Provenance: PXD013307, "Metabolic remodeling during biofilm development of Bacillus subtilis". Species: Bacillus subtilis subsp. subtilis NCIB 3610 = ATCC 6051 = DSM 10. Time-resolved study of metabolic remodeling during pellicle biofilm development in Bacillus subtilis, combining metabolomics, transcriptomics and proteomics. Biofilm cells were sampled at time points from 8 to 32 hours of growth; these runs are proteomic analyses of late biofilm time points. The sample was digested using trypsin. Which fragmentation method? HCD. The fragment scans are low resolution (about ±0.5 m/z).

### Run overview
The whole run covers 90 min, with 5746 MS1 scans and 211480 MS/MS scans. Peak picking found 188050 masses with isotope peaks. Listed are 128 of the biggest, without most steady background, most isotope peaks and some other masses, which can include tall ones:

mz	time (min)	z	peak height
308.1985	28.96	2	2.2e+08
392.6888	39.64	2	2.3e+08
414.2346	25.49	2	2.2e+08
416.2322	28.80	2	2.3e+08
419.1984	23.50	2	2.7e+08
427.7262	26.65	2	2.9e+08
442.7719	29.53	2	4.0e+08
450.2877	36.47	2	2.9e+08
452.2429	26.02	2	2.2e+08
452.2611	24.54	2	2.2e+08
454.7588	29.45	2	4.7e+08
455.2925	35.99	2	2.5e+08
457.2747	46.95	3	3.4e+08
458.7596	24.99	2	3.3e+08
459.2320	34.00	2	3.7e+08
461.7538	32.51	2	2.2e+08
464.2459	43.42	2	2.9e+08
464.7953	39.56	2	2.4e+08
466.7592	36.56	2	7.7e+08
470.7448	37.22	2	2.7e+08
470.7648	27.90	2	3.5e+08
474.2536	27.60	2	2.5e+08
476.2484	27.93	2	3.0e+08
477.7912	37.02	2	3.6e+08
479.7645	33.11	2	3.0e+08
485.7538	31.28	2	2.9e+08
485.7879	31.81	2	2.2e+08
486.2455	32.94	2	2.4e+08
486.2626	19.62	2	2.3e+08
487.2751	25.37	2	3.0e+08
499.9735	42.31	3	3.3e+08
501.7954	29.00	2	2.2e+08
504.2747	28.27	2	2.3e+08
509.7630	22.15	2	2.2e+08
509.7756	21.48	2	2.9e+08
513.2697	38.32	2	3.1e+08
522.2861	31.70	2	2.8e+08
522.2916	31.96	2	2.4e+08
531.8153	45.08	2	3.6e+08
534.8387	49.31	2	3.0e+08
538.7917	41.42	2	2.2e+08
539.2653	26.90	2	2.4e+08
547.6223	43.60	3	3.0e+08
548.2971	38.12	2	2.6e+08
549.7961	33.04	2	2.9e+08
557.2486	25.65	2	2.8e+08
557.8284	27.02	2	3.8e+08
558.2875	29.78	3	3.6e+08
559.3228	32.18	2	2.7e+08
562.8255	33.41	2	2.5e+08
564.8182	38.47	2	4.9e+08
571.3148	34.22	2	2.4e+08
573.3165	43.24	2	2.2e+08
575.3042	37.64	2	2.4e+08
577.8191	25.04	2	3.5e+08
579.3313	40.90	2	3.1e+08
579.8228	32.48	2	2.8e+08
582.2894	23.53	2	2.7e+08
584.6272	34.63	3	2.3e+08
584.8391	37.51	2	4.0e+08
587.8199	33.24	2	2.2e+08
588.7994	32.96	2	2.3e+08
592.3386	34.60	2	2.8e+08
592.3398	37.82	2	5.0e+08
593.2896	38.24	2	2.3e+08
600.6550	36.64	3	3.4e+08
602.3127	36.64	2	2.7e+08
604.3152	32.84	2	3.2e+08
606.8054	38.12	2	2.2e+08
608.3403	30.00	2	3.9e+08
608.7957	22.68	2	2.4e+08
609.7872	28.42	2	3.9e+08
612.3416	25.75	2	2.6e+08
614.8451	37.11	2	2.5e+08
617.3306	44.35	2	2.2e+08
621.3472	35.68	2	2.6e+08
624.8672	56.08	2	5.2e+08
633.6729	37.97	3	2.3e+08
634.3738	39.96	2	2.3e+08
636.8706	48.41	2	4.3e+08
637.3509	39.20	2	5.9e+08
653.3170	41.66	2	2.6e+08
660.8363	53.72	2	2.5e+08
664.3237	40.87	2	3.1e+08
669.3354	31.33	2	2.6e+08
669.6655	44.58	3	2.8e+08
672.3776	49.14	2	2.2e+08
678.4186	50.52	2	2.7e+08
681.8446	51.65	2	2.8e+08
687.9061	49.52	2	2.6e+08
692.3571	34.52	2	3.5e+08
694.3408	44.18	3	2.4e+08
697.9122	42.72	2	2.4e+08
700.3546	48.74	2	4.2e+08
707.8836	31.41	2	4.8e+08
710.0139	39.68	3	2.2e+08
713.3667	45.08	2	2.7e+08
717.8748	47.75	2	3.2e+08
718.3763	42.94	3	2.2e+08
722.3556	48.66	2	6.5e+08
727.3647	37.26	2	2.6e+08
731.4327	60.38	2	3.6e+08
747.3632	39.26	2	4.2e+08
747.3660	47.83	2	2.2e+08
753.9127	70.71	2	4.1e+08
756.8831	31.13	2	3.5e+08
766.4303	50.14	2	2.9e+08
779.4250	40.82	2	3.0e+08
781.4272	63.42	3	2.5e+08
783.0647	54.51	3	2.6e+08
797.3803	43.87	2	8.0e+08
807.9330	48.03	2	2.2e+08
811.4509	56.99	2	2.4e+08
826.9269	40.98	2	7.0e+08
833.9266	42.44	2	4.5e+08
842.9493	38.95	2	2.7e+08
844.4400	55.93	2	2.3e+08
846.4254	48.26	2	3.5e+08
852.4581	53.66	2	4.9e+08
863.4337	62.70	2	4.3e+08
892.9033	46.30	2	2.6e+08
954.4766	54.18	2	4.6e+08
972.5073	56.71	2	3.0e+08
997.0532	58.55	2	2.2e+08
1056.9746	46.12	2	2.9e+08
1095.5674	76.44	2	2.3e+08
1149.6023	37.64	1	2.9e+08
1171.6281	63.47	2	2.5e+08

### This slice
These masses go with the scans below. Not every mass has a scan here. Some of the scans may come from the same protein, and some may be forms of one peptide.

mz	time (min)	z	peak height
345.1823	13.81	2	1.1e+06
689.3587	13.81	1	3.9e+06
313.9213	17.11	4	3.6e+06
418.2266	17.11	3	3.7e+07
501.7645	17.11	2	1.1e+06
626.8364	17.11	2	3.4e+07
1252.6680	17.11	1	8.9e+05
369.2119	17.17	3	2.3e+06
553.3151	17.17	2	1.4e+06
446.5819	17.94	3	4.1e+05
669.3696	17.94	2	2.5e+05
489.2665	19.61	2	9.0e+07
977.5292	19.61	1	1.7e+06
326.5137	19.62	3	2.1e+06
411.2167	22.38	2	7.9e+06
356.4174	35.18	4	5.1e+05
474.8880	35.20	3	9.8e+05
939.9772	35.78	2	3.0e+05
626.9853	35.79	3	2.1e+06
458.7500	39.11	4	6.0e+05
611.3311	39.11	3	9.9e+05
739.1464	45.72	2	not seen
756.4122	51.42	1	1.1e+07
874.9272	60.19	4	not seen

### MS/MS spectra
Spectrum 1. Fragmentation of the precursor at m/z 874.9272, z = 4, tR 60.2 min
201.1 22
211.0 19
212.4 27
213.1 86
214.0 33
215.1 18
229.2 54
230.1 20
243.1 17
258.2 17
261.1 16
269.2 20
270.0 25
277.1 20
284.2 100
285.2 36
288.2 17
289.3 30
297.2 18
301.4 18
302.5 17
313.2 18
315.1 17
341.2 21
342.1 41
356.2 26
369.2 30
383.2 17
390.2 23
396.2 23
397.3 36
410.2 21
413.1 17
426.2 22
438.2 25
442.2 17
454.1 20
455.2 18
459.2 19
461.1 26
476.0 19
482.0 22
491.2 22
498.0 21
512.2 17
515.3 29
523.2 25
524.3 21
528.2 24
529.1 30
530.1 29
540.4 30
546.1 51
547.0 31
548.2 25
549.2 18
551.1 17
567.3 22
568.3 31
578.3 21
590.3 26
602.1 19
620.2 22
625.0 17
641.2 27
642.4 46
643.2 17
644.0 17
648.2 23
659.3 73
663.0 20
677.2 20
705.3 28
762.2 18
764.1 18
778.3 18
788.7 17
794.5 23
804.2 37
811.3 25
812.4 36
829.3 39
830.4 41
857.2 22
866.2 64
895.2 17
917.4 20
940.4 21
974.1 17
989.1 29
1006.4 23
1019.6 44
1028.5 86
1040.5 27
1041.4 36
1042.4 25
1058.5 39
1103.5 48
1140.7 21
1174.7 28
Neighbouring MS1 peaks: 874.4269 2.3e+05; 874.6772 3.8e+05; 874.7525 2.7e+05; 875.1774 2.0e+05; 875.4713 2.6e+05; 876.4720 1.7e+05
Candidates: no reliable match

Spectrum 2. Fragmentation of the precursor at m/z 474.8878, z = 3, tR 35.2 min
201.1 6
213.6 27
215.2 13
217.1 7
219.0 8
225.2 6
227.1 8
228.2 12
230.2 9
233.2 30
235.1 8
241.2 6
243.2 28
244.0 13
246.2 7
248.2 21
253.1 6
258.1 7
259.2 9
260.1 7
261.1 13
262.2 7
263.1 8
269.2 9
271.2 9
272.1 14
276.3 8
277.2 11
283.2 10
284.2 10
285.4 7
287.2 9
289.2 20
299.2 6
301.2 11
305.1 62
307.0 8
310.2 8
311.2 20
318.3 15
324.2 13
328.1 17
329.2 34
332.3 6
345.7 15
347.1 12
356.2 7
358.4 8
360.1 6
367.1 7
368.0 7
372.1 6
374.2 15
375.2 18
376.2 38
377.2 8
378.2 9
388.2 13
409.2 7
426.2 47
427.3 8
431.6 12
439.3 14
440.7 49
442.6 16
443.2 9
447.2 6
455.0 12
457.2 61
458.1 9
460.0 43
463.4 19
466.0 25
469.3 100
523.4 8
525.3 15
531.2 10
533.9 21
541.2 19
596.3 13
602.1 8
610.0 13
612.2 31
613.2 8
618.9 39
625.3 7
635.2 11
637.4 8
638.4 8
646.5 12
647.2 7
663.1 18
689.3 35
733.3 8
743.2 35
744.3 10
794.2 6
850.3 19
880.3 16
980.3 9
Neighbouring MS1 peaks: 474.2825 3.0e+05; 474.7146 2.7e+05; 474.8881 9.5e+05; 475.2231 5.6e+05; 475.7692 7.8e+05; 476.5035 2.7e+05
Candidates:
#1 WGIWHMADHNR (99%)
From: Uncharacterized protein YkkA (ykkA, P49854)
Assignments: 289.2 -> y2, 329.2 -> a3, 372.1 -> y6 2+, 409.2 -> y3-NH3, 426.2 -> y3, 427.3 -> y3 isotope, 440.7 -> y7 2+, 533.9 -> y8 2+, 541.2 -> y4, 612.2 -> y5, 613.2 -> y5 isotope, 618.9 -> y10 2+, 743.2 -> y6, 744.3 -> y6 isotope, 880.3 -> y7

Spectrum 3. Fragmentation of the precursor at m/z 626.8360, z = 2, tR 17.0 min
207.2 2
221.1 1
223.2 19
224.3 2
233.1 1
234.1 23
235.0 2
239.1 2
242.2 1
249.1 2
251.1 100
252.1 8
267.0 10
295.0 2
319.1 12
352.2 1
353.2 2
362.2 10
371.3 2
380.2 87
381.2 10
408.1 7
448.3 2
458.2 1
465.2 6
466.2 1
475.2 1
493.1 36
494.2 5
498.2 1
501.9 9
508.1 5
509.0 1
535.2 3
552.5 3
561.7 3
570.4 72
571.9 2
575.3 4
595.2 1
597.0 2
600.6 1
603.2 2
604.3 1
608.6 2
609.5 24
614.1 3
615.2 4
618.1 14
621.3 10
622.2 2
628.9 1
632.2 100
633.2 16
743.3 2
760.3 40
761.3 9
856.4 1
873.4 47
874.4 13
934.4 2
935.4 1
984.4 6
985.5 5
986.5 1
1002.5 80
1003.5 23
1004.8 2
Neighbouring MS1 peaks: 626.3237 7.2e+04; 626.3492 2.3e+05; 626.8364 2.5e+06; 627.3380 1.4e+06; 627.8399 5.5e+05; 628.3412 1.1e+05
Candidates:
#1 LHELKPSEGSR (99%)
From: Large ribosomal subunit protein uL15 (rplO, P19946)
Assignments: 223.2 -> a2, 234.1 -> b2-NH3, 251.1 -> b2, 319.1 -> y3, 362.2 -> b3-H2O, 380.2 -> b3, 381.2 -> b3 isotope, 465.2 -> a4, 493.1 -> b4, 494.2 -> b4 isotope, 501.9 -> y9 2+, 535.2 -> y5, 570.4 -> y10 2+, 603.2 -> b5-H2O, 614.1 -> y6-H2O, 615.2 -> y6-NH3, 618.1 -> precursor-H2O 2+, 621.3 -> b5, 622.2 -> b5 isotope, 632.2 -> y6, 633.2 -> y6 isotope, 760.3 -> y7, 761.3 -> y7 isotope, 873.4 -> y8, 874.4 -> y8 isotope, 984.4 -> y9-H2O, 1002.5 -> y9, 1003.5 -> y9 isotope

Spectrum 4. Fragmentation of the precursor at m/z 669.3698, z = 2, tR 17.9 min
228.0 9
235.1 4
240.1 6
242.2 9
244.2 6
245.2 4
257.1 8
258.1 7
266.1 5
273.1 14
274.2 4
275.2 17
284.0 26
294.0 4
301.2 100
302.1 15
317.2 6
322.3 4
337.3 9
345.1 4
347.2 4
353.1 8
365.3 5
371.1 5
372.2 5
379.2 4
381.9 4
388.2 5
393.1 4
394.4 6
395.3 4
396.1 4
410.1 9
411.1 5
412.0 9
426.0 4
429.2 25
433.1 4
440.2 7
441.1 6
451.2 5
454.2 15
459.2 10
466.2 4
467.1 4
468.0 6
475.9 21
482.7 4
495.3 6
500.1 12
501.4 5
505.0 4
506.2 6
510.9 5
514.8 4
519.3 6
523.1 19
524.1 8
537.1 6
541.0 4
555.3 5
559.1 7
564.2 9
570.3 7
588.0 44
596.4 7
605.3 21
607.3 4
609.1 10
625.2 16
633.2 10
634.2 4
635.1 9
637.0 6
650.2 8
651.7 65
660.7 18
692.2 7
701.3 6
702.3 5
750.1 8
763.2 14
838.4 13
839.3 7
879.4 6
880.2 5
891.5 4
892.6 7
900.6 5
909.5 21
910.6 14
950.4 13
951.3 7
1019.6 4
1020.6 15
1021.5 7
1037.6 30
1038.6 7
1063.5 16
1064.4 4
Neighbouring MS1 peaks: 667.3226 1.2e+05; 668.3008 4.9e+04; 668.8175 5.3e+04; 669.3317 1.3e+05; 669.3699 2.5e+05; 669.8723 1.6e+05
Candidates:
#1 YHQAHIEALKK (99%)
From: Uncharacterized protein YkkA (ykkA, P49854)
Assignments: 257.1 -> y2-H2O, 273.1 -> a2, 275.2 -> y2, 301.2 -> b2, 388.2 -> y3, 412.0 -> b3-NH3, 429.2 -> b3, 459.2 -> y4, 500.1 -> b4, 570.3 -> y5-H2O, 588.0 -> y10 2+ or y5, 701.3 -> y6, 750.1 -> b6, 838.4 -> y7, 839.3 -> y7 isotope, 879.4 -> b7, 891.5 -> y8-H2O, 909.5 -> y8, 910.6 -> y8 isotope, 950.4 -> b8, 951.3 -> b8 isotope, 1020.6 -> y9-NH3, 1021.5 -> y9-NH3 isotope, 1037.6 -> y9, 1038.6 -> y9 isotope, 1063.5 -> b9, 1064.4 -> b9 isotope

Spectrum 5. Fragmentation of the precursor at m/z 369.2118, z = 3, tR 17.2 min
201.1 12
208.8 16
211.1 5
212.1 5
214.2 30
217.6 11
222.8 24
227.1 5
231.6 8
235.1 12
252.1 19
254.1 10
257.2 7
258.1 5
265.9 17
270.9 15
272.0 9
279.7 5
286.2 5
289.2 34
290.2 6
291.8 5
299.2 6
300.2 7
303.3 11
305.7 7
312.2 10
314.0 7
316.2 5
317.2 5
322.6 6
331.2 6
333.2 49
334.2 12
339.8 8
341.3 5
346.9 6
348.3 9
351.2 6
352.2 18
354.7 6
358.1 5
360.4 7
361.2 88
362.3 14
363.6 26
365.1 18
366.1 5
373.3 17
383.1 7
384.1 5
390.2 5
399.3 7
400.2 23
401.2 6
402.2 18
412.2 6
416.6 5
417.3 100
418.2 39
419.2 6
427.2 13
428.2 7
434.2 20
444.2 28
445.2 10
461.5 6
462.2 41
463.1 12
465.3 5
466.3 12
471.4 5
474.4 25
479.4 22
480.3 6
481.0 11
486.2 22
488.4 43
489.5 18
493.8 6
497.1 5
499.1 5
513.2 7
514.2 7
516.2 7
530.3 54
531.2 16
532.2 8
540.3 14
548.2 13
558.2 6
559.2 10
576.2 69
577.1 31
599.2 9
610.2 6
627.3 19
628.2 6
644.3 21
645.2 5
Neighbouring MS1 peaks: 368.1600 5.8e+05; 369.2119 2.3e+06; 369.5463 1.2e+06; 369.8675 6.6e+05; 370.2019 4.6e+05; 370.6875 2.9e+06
Candidates:
#1 RGFTNINRK (99%)
From: Large ribosomal subunit protein uL15 (rplO, P19946)
Assignments: 214.2 -> b2, 303.3 -> y2, 333.2 -> a3, 361.2 -> b3, 362.3 -> b3 isotope, 373.3 -> y6 2+, 400.2 -> y3-NH3, 401.2 -> y3-NH3 isotope, 402.2 -> b7 2+, 417.3 -> y3, 418.2 -> y3 isotope, 444.2 -> b4-H2O, 445.2 -> b4-H2O isotope, 462.2 -> b4, 463.1 -> b4 isotope, 530.3 -> y4, 531.2 -> y4 isotope, 576.2 -> b5, 577.1 -> b5 isotope, 644.3 -> y5, 645.2 -> y5 isotope

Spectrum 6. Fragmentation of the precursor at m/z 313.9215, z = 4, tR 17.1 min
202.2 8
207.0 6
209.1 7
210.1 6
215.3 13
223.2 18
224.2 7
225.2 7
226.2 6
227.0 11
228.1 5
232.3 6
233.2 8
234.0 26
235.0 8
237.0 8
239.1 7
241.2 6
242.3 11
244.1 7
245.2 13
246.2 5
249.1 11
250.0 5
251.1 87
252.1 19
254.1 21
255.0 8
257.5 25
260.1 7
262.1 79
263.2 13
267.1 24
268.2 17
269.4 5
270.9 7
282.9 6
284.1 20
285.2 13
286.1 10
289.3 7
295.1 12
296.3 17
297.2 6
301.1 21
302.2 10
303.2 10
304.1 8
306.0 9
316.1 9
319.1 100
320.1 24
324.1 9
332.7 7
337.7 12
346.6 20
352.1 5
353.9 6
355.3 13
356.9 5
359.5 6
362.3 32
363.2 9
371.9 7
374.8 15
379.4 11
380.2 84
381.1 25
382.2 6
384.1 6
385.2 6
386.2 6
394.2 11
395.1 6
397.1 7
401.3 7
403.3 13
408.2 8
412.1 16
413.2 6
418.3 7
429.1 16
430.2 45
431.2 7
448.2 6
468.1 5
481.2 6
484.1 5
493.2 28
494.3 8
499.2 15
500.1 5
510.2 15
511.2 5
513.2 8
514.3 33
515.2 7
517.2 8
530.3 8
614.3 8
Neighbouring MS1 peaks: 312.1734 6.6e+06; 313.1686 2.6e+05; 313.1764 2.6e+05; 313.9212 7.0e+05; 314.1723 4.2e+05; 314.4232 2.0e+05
The same neutral mass as scan 3, in a different charge state and at about the same time. The peaks in common include that scan's b2, b3 and y3.
Candidates:
#1 LHELKPSEGSR (98%)
From: Large ribosomal subunit protein uL15 (rplO, P19946)
Assignments: 251.1 -> b2, 262.1 -> y2, 301.1 -> y3-H2O, 319.1 -> y3, 352.1 -> a3, 380.2 -> b3, 381.1 -> b3 isotope, 403.3 -> b7 2+, 448.2 -> y4

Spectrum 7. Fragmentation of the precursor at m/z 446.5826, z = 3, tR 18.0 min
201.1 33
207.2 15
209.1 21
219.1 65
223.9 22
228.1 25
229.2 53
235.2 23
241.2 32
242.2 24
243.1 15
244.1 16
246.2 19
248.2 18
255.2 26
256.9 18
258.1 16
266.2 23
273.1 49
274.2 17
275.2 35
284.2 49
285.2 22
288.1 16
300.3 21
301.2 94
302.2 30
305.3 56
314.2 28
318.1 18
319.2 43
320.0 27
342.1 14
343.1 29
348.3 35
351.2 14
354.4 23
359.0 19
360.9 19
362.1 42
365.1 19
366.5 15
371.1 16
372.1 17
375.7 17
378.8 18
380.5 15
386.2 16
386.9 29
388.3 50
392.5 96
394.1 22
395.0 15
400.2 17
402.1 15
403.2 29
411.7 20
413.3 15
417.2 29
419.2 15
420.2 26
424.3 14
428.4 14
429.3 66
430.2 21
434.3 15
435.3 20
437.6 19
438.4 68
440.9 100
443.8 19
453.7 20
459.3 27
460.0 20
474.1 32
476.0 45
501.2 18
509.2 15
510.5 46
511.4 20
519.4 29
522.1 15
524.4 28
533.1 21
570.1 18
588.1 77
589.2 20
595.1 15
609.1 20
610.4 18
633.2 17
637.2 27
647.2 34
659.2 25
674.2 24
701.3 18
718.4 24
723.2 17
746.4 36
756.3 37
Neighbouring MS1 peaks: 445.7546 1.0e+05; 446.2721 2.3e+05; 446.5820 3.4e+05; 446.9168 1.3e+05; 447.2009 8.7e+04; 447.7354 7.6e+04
Same neutral mass as scan 4, in a different charge state and at about the same time. Shared peaks include scan 4's b2, b3, y2, y3 and y4.
Candidates:
#1 YHQAHIEALKK (99%)
From: Uncharacterized protein YkkA (ykkA, P49854)
Assignments: 273.1 -> a2, 275.2 -> y2, 301.2 -> b2, 319.2 -> b5 2+, 375.7 -> b6 2+, 388.3 -> y3, 429.3 -> b3, 430.2 -> b3 isotope, 459.3 -> y4, 476.0 -> b8 2+, 519.4 -> y9 2+, 588.1 -> y10 2+

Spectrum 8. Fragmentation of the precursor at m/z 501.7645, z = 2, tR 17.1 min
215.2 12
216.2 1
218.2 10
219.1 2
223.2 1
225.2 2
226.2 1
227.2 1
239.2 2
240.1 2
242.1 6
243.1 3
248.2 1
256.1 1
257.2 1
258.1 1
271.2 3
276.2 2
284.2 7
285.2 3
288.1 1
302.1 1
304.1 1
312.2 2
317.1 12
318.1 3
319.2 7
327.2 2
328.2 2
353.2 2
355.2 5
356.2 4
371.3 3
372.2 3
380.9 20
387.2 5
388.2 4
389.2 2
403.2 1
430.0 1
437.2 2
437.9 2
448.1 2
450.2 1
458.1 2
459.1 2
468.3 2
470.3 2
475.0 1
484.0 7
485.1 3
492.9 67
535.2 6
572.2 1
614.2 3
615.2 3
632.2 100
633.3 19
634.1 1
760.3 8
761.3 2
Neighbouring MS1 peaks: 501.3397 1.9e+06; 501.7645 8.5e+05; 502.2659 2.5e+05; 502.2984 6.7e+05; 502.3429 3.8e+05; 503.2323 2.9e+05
Compared with scan 3, the neutral mass is about 250.14 Da lighter. The two peak together, so the shorter may have broken off the longer in the ion source. Shared peaks include that scan's y3, y5, y6 and y7. Shifted by that mass: scan 3's b4 to 243.1 (b2 here), b5 to 371.3 (b3 here).
Candidates:
#1 ELKPSEGSR (99%)
From: Large ribosomal subunit protein uL15 (rplO, P19946)
Assignments: 215.2 -> a2, 225.2 -> b2-H2O, 243.1 -> b2, 317.1 -> y6 2+, 319.2 -> y3, 353.2 -> b3-H2O, 371.3 -> b3, 380.9 -> y7 2+, 437.2 -> y8 2+, 492.9 -> precursor-H2O 2+, 535.2 -> y5, 614.2 -> y6-H2O, 615.2 -> y6-NH3, 632.2 -> y6, 633.3 -> y6 isotope, 760.3 -> y7, 761.3 -> y7 isotope

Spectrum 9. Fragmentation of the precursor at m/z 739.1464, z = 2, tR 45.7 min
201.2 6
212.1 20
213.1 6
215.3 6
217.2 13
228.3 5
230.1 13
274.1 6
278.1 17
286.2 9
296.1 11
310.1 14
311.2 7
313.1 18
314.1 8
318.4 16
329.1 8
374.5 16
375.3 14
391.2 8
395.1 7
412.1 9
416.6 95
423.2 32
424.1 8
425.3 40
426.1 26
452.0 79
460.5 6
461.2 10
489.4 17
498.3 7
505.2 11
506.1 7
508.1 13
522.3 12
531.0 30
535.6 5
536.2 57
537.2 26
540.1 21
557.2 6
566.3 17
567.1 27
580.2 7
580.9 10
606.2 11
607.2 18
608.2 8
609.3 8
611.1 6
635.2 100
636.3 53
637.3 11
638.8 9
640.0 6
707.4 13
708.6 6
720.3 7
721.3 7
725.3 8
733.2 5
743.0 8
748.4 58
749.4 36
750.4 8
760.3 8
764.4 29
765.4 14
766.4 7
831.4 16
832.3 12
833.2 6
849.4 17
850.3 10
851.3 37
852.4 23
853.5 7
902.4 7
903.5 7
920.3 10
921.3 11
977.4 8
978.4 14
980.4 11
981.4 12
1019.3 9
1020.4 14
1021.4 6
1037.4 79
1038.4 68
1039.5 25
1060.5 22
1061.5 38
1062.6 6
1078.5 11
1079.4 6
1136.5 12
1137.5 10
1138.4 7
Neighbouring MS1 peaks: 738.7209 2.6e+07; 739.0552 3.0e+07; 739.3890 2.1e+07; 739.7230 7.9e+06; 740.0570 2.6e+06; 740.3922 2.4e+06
Candidates: no peptide assigned

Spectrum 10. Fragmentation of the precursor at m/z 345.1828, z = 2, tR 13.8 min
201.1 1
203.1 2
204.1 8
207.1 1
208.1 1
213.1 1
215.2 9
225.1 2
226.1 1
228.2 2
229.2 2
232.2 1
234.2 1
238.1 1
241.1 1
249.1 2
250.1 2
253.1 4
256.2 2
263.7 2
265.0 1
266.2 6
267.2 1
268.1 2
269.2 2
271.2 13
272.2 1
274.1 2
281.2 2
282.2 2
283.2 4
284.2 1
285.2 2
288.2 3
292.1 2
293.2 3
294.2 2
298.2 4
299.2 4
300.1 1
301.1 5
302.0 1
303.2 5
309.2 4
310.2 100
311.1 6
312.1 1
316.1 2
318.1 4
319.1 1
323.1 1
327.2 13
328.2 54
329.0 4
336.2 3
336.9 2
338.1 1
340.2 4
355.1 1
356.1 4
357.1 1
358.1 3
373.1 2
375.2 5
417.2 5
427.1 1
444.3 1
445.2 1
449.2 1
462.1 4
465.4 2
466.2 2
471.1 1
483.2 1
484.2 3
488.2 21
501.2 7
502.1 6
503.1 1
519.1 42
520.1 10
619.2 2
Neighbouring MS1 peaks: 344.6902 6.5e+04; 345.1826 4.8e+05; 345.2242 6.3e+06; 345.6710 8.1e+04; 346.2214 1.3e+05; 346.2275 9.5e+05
Candidates:
#1 GIGSGNGK (99%)
From: Large ribosomal subunit protein uL15 (rplO, P19946)
Assignments: 204.1 -> y2, 228.2 -> b3, 301.1 -> y3-NH3, 318.1 -> y3, 375.2 -> y4, 519.1 -> y6, 520.1 -> y6 isotope

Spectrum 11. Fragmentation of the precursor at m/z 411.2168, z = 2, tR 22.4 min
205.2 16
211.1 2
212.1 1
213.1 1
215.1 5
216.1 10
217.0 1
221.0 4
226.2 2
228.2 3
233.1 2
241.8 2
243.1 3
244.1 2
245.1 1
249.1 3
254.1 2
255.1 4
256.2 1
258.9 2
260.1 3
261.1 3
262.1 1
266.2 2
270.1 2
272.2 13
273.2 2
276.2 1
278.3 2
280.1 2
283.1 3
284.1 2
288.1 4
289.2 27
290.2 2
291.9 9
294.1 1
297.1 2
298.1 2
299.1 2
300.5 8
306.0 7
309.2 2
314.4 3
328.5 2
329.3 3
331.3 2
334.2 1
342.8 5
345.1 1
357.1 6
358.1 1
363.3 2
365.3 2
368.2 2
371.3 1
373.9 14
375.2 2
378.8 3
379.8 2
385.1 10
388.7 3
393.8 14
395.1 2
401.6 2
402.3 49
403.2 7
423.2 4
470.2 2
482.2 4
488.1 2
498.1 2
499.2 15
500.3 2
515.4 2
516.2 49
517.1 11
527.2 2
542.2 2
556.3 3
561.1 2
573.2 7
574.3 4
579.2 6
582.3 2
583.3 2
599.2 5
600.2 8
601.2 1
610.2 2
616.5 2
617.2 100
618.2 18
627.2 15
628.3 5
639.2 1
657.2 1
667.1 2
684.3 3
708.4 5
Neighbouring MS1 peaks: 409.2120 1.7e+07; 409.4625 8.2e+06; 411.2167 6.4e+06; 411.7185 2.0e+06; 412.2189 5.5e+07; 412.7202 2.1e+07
Candidates:
#1 GFTNINR (60%)
From: Large ribosomal subunit protein uL15 (rplO, P19946), if the peptide is right
Assignments: 205.2 -> b2, 272.2 -> y2-NH3, 288.1 -> b3-H2O, 289.2 -> y2, 306.0 -> b3, 373.9 -> y6-H2O 2+, 385.1 -> y3-NH3, 499.2 -> y4-NH3, 500.3 -> y4-NH3 isotope, 516.2 -> y4, 517.1 -> y4 isotope, 600.2 -> y5-NH3, 601.2 -> y5-NH3 isotope, 617.2 -> y5, 618.2 -> y5 isotope

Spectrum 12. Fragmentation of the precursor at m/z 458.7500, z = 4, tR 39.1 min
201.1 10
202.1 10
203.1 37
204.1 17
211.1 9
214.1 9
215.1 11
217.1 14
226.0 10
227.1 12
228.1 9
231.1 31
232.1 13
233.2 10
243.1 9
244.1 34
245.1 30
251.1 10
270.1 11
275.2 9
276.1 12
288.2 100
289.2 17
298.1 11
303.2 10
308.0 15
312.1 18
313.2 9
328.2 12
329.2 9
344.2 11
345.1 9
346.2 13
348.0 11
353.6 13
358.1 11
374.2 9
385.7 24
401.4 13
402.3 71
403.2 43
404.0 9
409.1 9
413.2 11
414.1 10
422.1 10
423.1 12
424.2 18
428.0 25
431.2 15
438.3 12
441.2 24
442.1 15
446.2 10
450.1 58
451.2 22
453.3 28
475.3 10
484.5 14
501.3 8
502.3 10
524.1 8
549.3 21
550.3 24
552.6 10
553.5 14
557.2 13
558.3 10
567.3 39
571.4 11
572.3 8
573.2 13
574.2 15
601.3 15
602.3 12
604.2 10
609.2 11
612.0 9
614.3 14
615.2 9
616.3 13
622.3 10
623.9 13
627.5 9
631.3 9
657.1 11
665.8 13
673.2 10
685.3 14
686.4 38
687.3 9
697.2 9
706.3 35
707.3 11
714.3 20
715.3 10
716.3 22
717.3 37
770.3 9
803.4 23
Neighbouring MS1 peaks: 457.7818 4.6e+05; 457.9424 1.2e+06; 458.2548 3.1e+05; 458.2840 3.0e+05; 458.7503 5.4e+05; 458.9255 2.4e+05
Candidates:
#1 NSTAQLLHHITNVDIR (99%)
From: Uncharacterized protein YkkA (ykkA, P49854)
Assignments: 288.2 -> y2, 303.2 -> b3, 374.2 -> b4, 502.3 -> y4 or b5, 616.3 -> y5, 665.8 -> b12 2+ or y11 2+, 717.3 -> y6

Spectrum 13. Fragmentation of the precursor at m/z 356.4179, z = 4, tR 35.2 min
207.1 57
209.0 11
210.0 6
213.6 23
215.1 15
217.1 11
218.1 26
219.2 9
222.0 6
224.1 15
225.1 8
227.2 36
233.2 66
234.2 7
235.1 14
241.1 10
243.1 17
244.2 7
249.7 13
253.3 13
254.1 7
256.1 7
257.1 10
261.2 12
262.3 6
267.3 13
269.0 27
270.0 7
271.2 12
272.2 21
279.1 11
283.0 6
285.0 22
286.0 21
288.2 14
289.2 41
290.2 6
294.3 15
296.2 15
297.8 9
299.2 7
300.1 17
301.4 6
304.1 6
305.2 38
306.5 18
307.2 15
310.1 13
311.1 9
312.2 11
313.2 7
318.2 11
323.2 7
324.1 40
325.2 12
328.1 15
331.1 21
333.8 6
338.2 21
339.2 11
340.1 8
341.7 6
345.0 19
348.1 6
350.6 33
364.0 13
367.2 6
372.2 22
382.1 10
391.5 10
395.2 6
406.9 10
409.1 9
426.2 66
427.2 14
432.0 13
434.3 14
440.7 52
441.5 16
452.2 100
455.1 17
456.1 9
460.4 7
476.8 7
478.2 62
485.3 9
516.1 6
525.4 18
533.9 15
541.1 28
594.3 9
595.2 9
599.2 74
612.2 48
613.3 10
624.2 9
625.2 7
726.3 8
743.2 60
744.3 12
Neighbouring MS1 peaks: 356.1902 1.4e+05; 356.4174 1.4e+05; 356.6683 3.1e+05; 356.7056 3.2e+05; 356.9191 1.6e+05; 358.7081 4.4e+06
Same neutral mass as scan 2, in a different charge state and at about the same time. The peaks in common include scan 2's y2, y3, y4, y5, y6, y6 2+, y7 2+ and y8 2+.
Candidates:
#1 WGIWHMADHNR (99%)
From: Uncharacterized protein YkkA (ykkA, P49854)
Assignments: 289.2 -> y2, 372.2 -> y6 2+, 426.2 -> y3, 427.2 -> y3 isotope, 440.7 -> y7 2+, 533.9 -> y8 2+, 541.1 -> y4, 612.2 -> y5, 613.3 -> y5 isotope, 743.2 -> y6, 744.3 -> y6 isotope

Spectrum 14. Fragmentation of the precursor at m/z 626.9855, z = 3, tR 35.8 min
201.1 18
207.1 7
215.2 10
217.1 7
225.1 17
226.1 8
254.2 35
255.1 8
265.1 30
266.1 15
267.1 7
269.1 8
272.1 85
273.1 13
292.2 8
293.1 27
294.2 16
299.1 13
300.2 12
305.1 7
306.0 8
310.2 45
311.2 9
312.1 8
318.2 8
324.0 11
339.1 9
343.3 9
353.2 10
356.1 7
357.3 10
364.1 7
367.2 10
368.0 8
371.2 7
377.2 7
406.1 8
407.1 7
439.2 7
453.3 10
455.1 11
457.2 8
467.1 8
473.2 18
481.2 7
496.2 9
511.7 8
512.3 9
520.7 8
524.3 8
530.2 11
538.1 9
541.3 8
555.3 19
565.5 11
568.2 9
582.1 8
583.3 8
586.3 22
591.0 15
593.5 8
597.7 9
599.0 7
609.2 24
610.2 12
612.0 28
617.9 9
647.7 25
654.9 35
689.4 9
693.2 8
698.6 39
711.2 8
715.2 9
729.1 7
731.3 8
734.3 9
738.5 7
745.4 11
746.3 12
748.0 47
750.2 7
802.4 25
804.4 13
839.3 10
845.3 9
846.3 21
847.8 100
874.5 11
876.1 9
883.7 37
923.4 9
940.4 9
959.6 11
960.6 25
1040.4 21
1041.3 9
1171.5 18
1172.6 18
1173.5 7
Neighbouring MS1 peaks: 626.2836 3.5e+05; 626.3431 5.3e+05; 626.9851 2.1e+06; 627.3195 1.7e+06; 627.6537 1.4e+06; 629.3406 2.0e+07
Candidates:
#1 LASIVSHMTHSELYYK (99%)
From: Uncharacterized protein YkkA (ykkA, P49854)
Assignments: 254.2 -> b3-H2O, 272.1 -> b3, 292.2 -> y2-H2O, 310.2 -> y2, 367.2 -> b4-H2O, 473.2 -> y3, 511.7 -> y8-H2O 2+, 520.7 -> y8 2+, 586.3 -> y4, 654.9 -> y10 2+, 698.6 -> y11 2+, 715.2 -> y5, 748.0 -> y12 2+, 802.4 -> y6, 804.4 -> y13 2+, 847.8 -> y14 2+, 883.7 -> y15 2+, 940.4 -> b9, 1040.4 -> y8, 1041.3 -> y8 isotope, 1171.5 -> y9

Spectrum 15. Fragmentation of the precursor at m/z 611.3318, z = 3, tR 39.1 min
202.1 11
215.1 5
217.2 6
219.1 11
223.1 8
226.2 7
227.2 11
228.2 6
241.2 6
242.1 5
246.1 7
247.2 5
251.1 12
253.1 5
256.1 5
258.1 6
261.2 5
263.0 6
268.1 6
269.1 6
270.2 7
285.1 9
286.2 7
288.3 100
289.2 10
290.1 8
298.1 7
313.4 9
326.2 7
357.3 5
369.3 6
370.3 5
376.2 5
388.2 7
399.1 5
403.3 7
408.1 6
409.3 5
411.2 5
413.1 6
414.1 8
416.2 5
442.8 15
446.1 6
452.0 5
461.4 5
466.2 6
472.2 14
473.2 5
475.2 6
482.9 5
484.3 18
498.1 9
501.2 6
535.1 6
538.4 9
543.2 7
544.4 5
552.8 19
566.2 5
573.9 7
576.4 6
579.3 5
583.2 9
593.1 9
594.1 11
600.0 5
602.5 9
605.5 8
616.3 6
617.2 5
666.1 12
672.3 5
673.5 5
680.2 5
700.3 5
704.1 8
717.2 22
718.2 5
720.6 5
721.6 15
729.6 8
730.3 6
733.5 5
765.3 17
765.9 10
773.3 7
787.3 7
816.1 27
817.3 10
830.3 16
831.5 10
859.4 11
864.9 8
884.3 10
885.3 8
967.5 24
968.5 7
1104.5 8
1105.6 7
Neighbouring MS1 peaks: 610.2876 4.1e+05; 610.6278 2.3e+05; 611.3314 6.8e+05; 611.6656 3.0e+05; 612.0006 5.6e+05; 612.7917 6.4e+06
The same neutral mass as scan 12, at another charge and at about the same time. The peaks in common include scan 12's y2, y5 and y6.
Candidates:
#1 NSTAQLLHHITNVDIR (99%)
From: Uncharacterized protein YkkA (ykkA, P49854)
Assignments: 202.1 -> b2, 285.1 -> b3-H2O, 288.3 -> y2, 403.3 -> y3, 552.8 -> y9 2+, 605.5 -> precursor-H2O 3+, 616.3 -> y5, 666.1 -> y11 2+ or b12 2+, 717.2 -> y6, 718.2 -> y6 isotope, 765.3 -> y13 2+, 816.1 -> y14 2+, 830.3 -> y7, 831.5 -> y7 isotope, 859.4 -> y15 2+, 967.5 -> y8, 968.5 -> y8 isotope, 1104.5 -> y9, 1105.6 -> y9 isotope

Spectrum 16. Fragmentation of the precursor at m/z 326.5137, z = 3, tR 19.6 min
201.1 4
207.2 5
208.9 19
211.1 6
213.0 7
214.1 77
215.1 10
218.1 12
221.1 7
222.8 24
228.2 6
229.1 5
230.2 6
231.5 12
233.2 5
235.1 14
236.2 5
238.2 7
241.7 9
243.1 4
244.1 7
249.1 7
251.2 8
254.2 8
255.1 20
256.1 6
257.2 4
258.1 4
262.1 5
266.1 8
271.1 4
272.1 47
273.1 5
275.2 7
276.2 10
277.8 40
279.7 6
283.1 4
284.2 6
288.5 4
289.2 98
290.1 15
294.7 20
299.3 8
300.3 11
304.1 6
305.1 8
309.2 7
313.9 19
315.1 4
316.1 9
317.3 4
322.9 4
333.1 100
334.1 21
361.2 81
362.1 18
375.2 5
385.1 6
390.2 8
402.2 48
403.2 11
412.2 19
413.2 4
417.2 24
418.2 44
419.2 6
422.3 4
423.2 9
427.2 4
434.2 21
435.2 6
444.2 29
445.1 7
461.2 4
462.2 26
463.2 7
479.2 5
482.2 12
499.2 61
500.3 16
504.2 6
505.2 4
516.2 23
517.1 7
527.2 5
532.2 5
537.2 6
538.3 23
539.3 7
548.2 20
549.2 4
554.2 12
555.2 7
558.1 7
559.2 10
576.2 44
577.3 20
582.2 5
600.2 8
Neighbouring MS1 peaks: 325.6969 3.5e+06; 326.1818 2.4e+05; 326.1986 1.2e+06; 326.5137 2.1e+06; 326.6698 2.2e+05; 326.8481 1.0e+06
Compared with scan 5, the neutral mass is about 128.09 Da lighter. The peaks in common include scan 5's b2, b3, b4 and b5. Shifted by that mass: that scan's y3 to 289.2 (y2 here), y4 to 402.2 (y3 here), y5 to 516.2 (y4 here).
Candidates:
#1 RGFTNINR (90%)
From: Large ribosomal subunit protein uL15 (rplO, P19946)
Assignments: 214.1 -> b2, 231.5 -> b4 2+, 289.2 -> y2, 333.1 -> a3, 361.2 -> b3, 362.1 -> b3 isotope, 402.2 -> y3, 403.2 -> y3 isotope, 444.2 -> b4-H2O, 462.2 -> b4, 463.2 -> b4 isotope, 516.2 -> y4, 517.1 -> y4 isotope, 576.2 -> b5, 577.3 -> b5 isotope

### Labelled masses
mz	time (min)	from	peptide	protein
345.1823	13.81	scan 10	GIGSGNGK	rplO
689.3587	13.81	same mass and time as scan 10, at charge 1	GIGSGNGK	rplO
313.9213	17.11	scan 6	LHELKPSEGSR	rplO
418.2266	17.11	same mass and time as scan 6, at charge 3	LHELKPSEGSR	rplO
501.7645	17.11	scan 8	ELKPSEGSR	rplO
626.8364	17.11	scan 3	LHELKPSEGSR	rplO
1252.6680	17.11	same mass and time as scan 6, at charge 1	LHELKPSEGSR	rplO
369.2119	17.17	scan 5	RGFTNINRK	rplO
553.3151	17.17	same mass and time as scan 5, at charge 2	RGFTNINRK	rplO
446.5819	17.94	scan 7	YHQAHIEALKK	ykkA
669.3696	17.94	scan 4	YHQAHIEALKK	ykkA
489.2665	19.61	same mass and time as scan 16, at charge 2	RGFTNINR	rplO
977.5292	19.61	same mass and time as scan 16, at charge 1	RGFTNINR	rplO
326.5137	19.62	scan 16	RGFTNINR	rplO
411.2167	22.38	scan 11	GFTNINR (uncertain)	rplO, if the peptide is right
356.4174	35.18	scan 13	WGIWHMADHNR	ykkA
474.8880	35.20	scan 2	WGIWHMADHNR	ykkA
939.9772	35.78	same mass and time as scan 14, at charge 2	LASIVSHMTHSELYYK	ykkA
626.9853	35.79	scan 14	LASIVSHMTHSELYYK	ykkA
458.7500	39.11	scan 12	NSTAQLLHHITNVDIR	ykkA
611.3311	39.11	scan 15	NSTAQLLHHITNVDIR	ykkA
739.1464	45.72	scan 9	unknown	-
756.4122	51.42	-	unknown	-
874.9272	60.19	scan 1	unknown	-

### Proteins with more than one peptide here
- Scans 2, 4, 7, 12, 13, 14 and 15: 4 peptides of Uncharacterized protein YkkA (ykkA, P49854). These scans cover residues 28-43, 50-65 and 143-164 of its 175 residues.
- Scans 3, 5, 6, 8, 10 and 16: 5 peptides of Large ribosomal subunit protein uL15 (rplO, P19946). These scans cover residues 3-13, 22-29 and 64-72 of its 146 residues. Scan 11 may belong here too.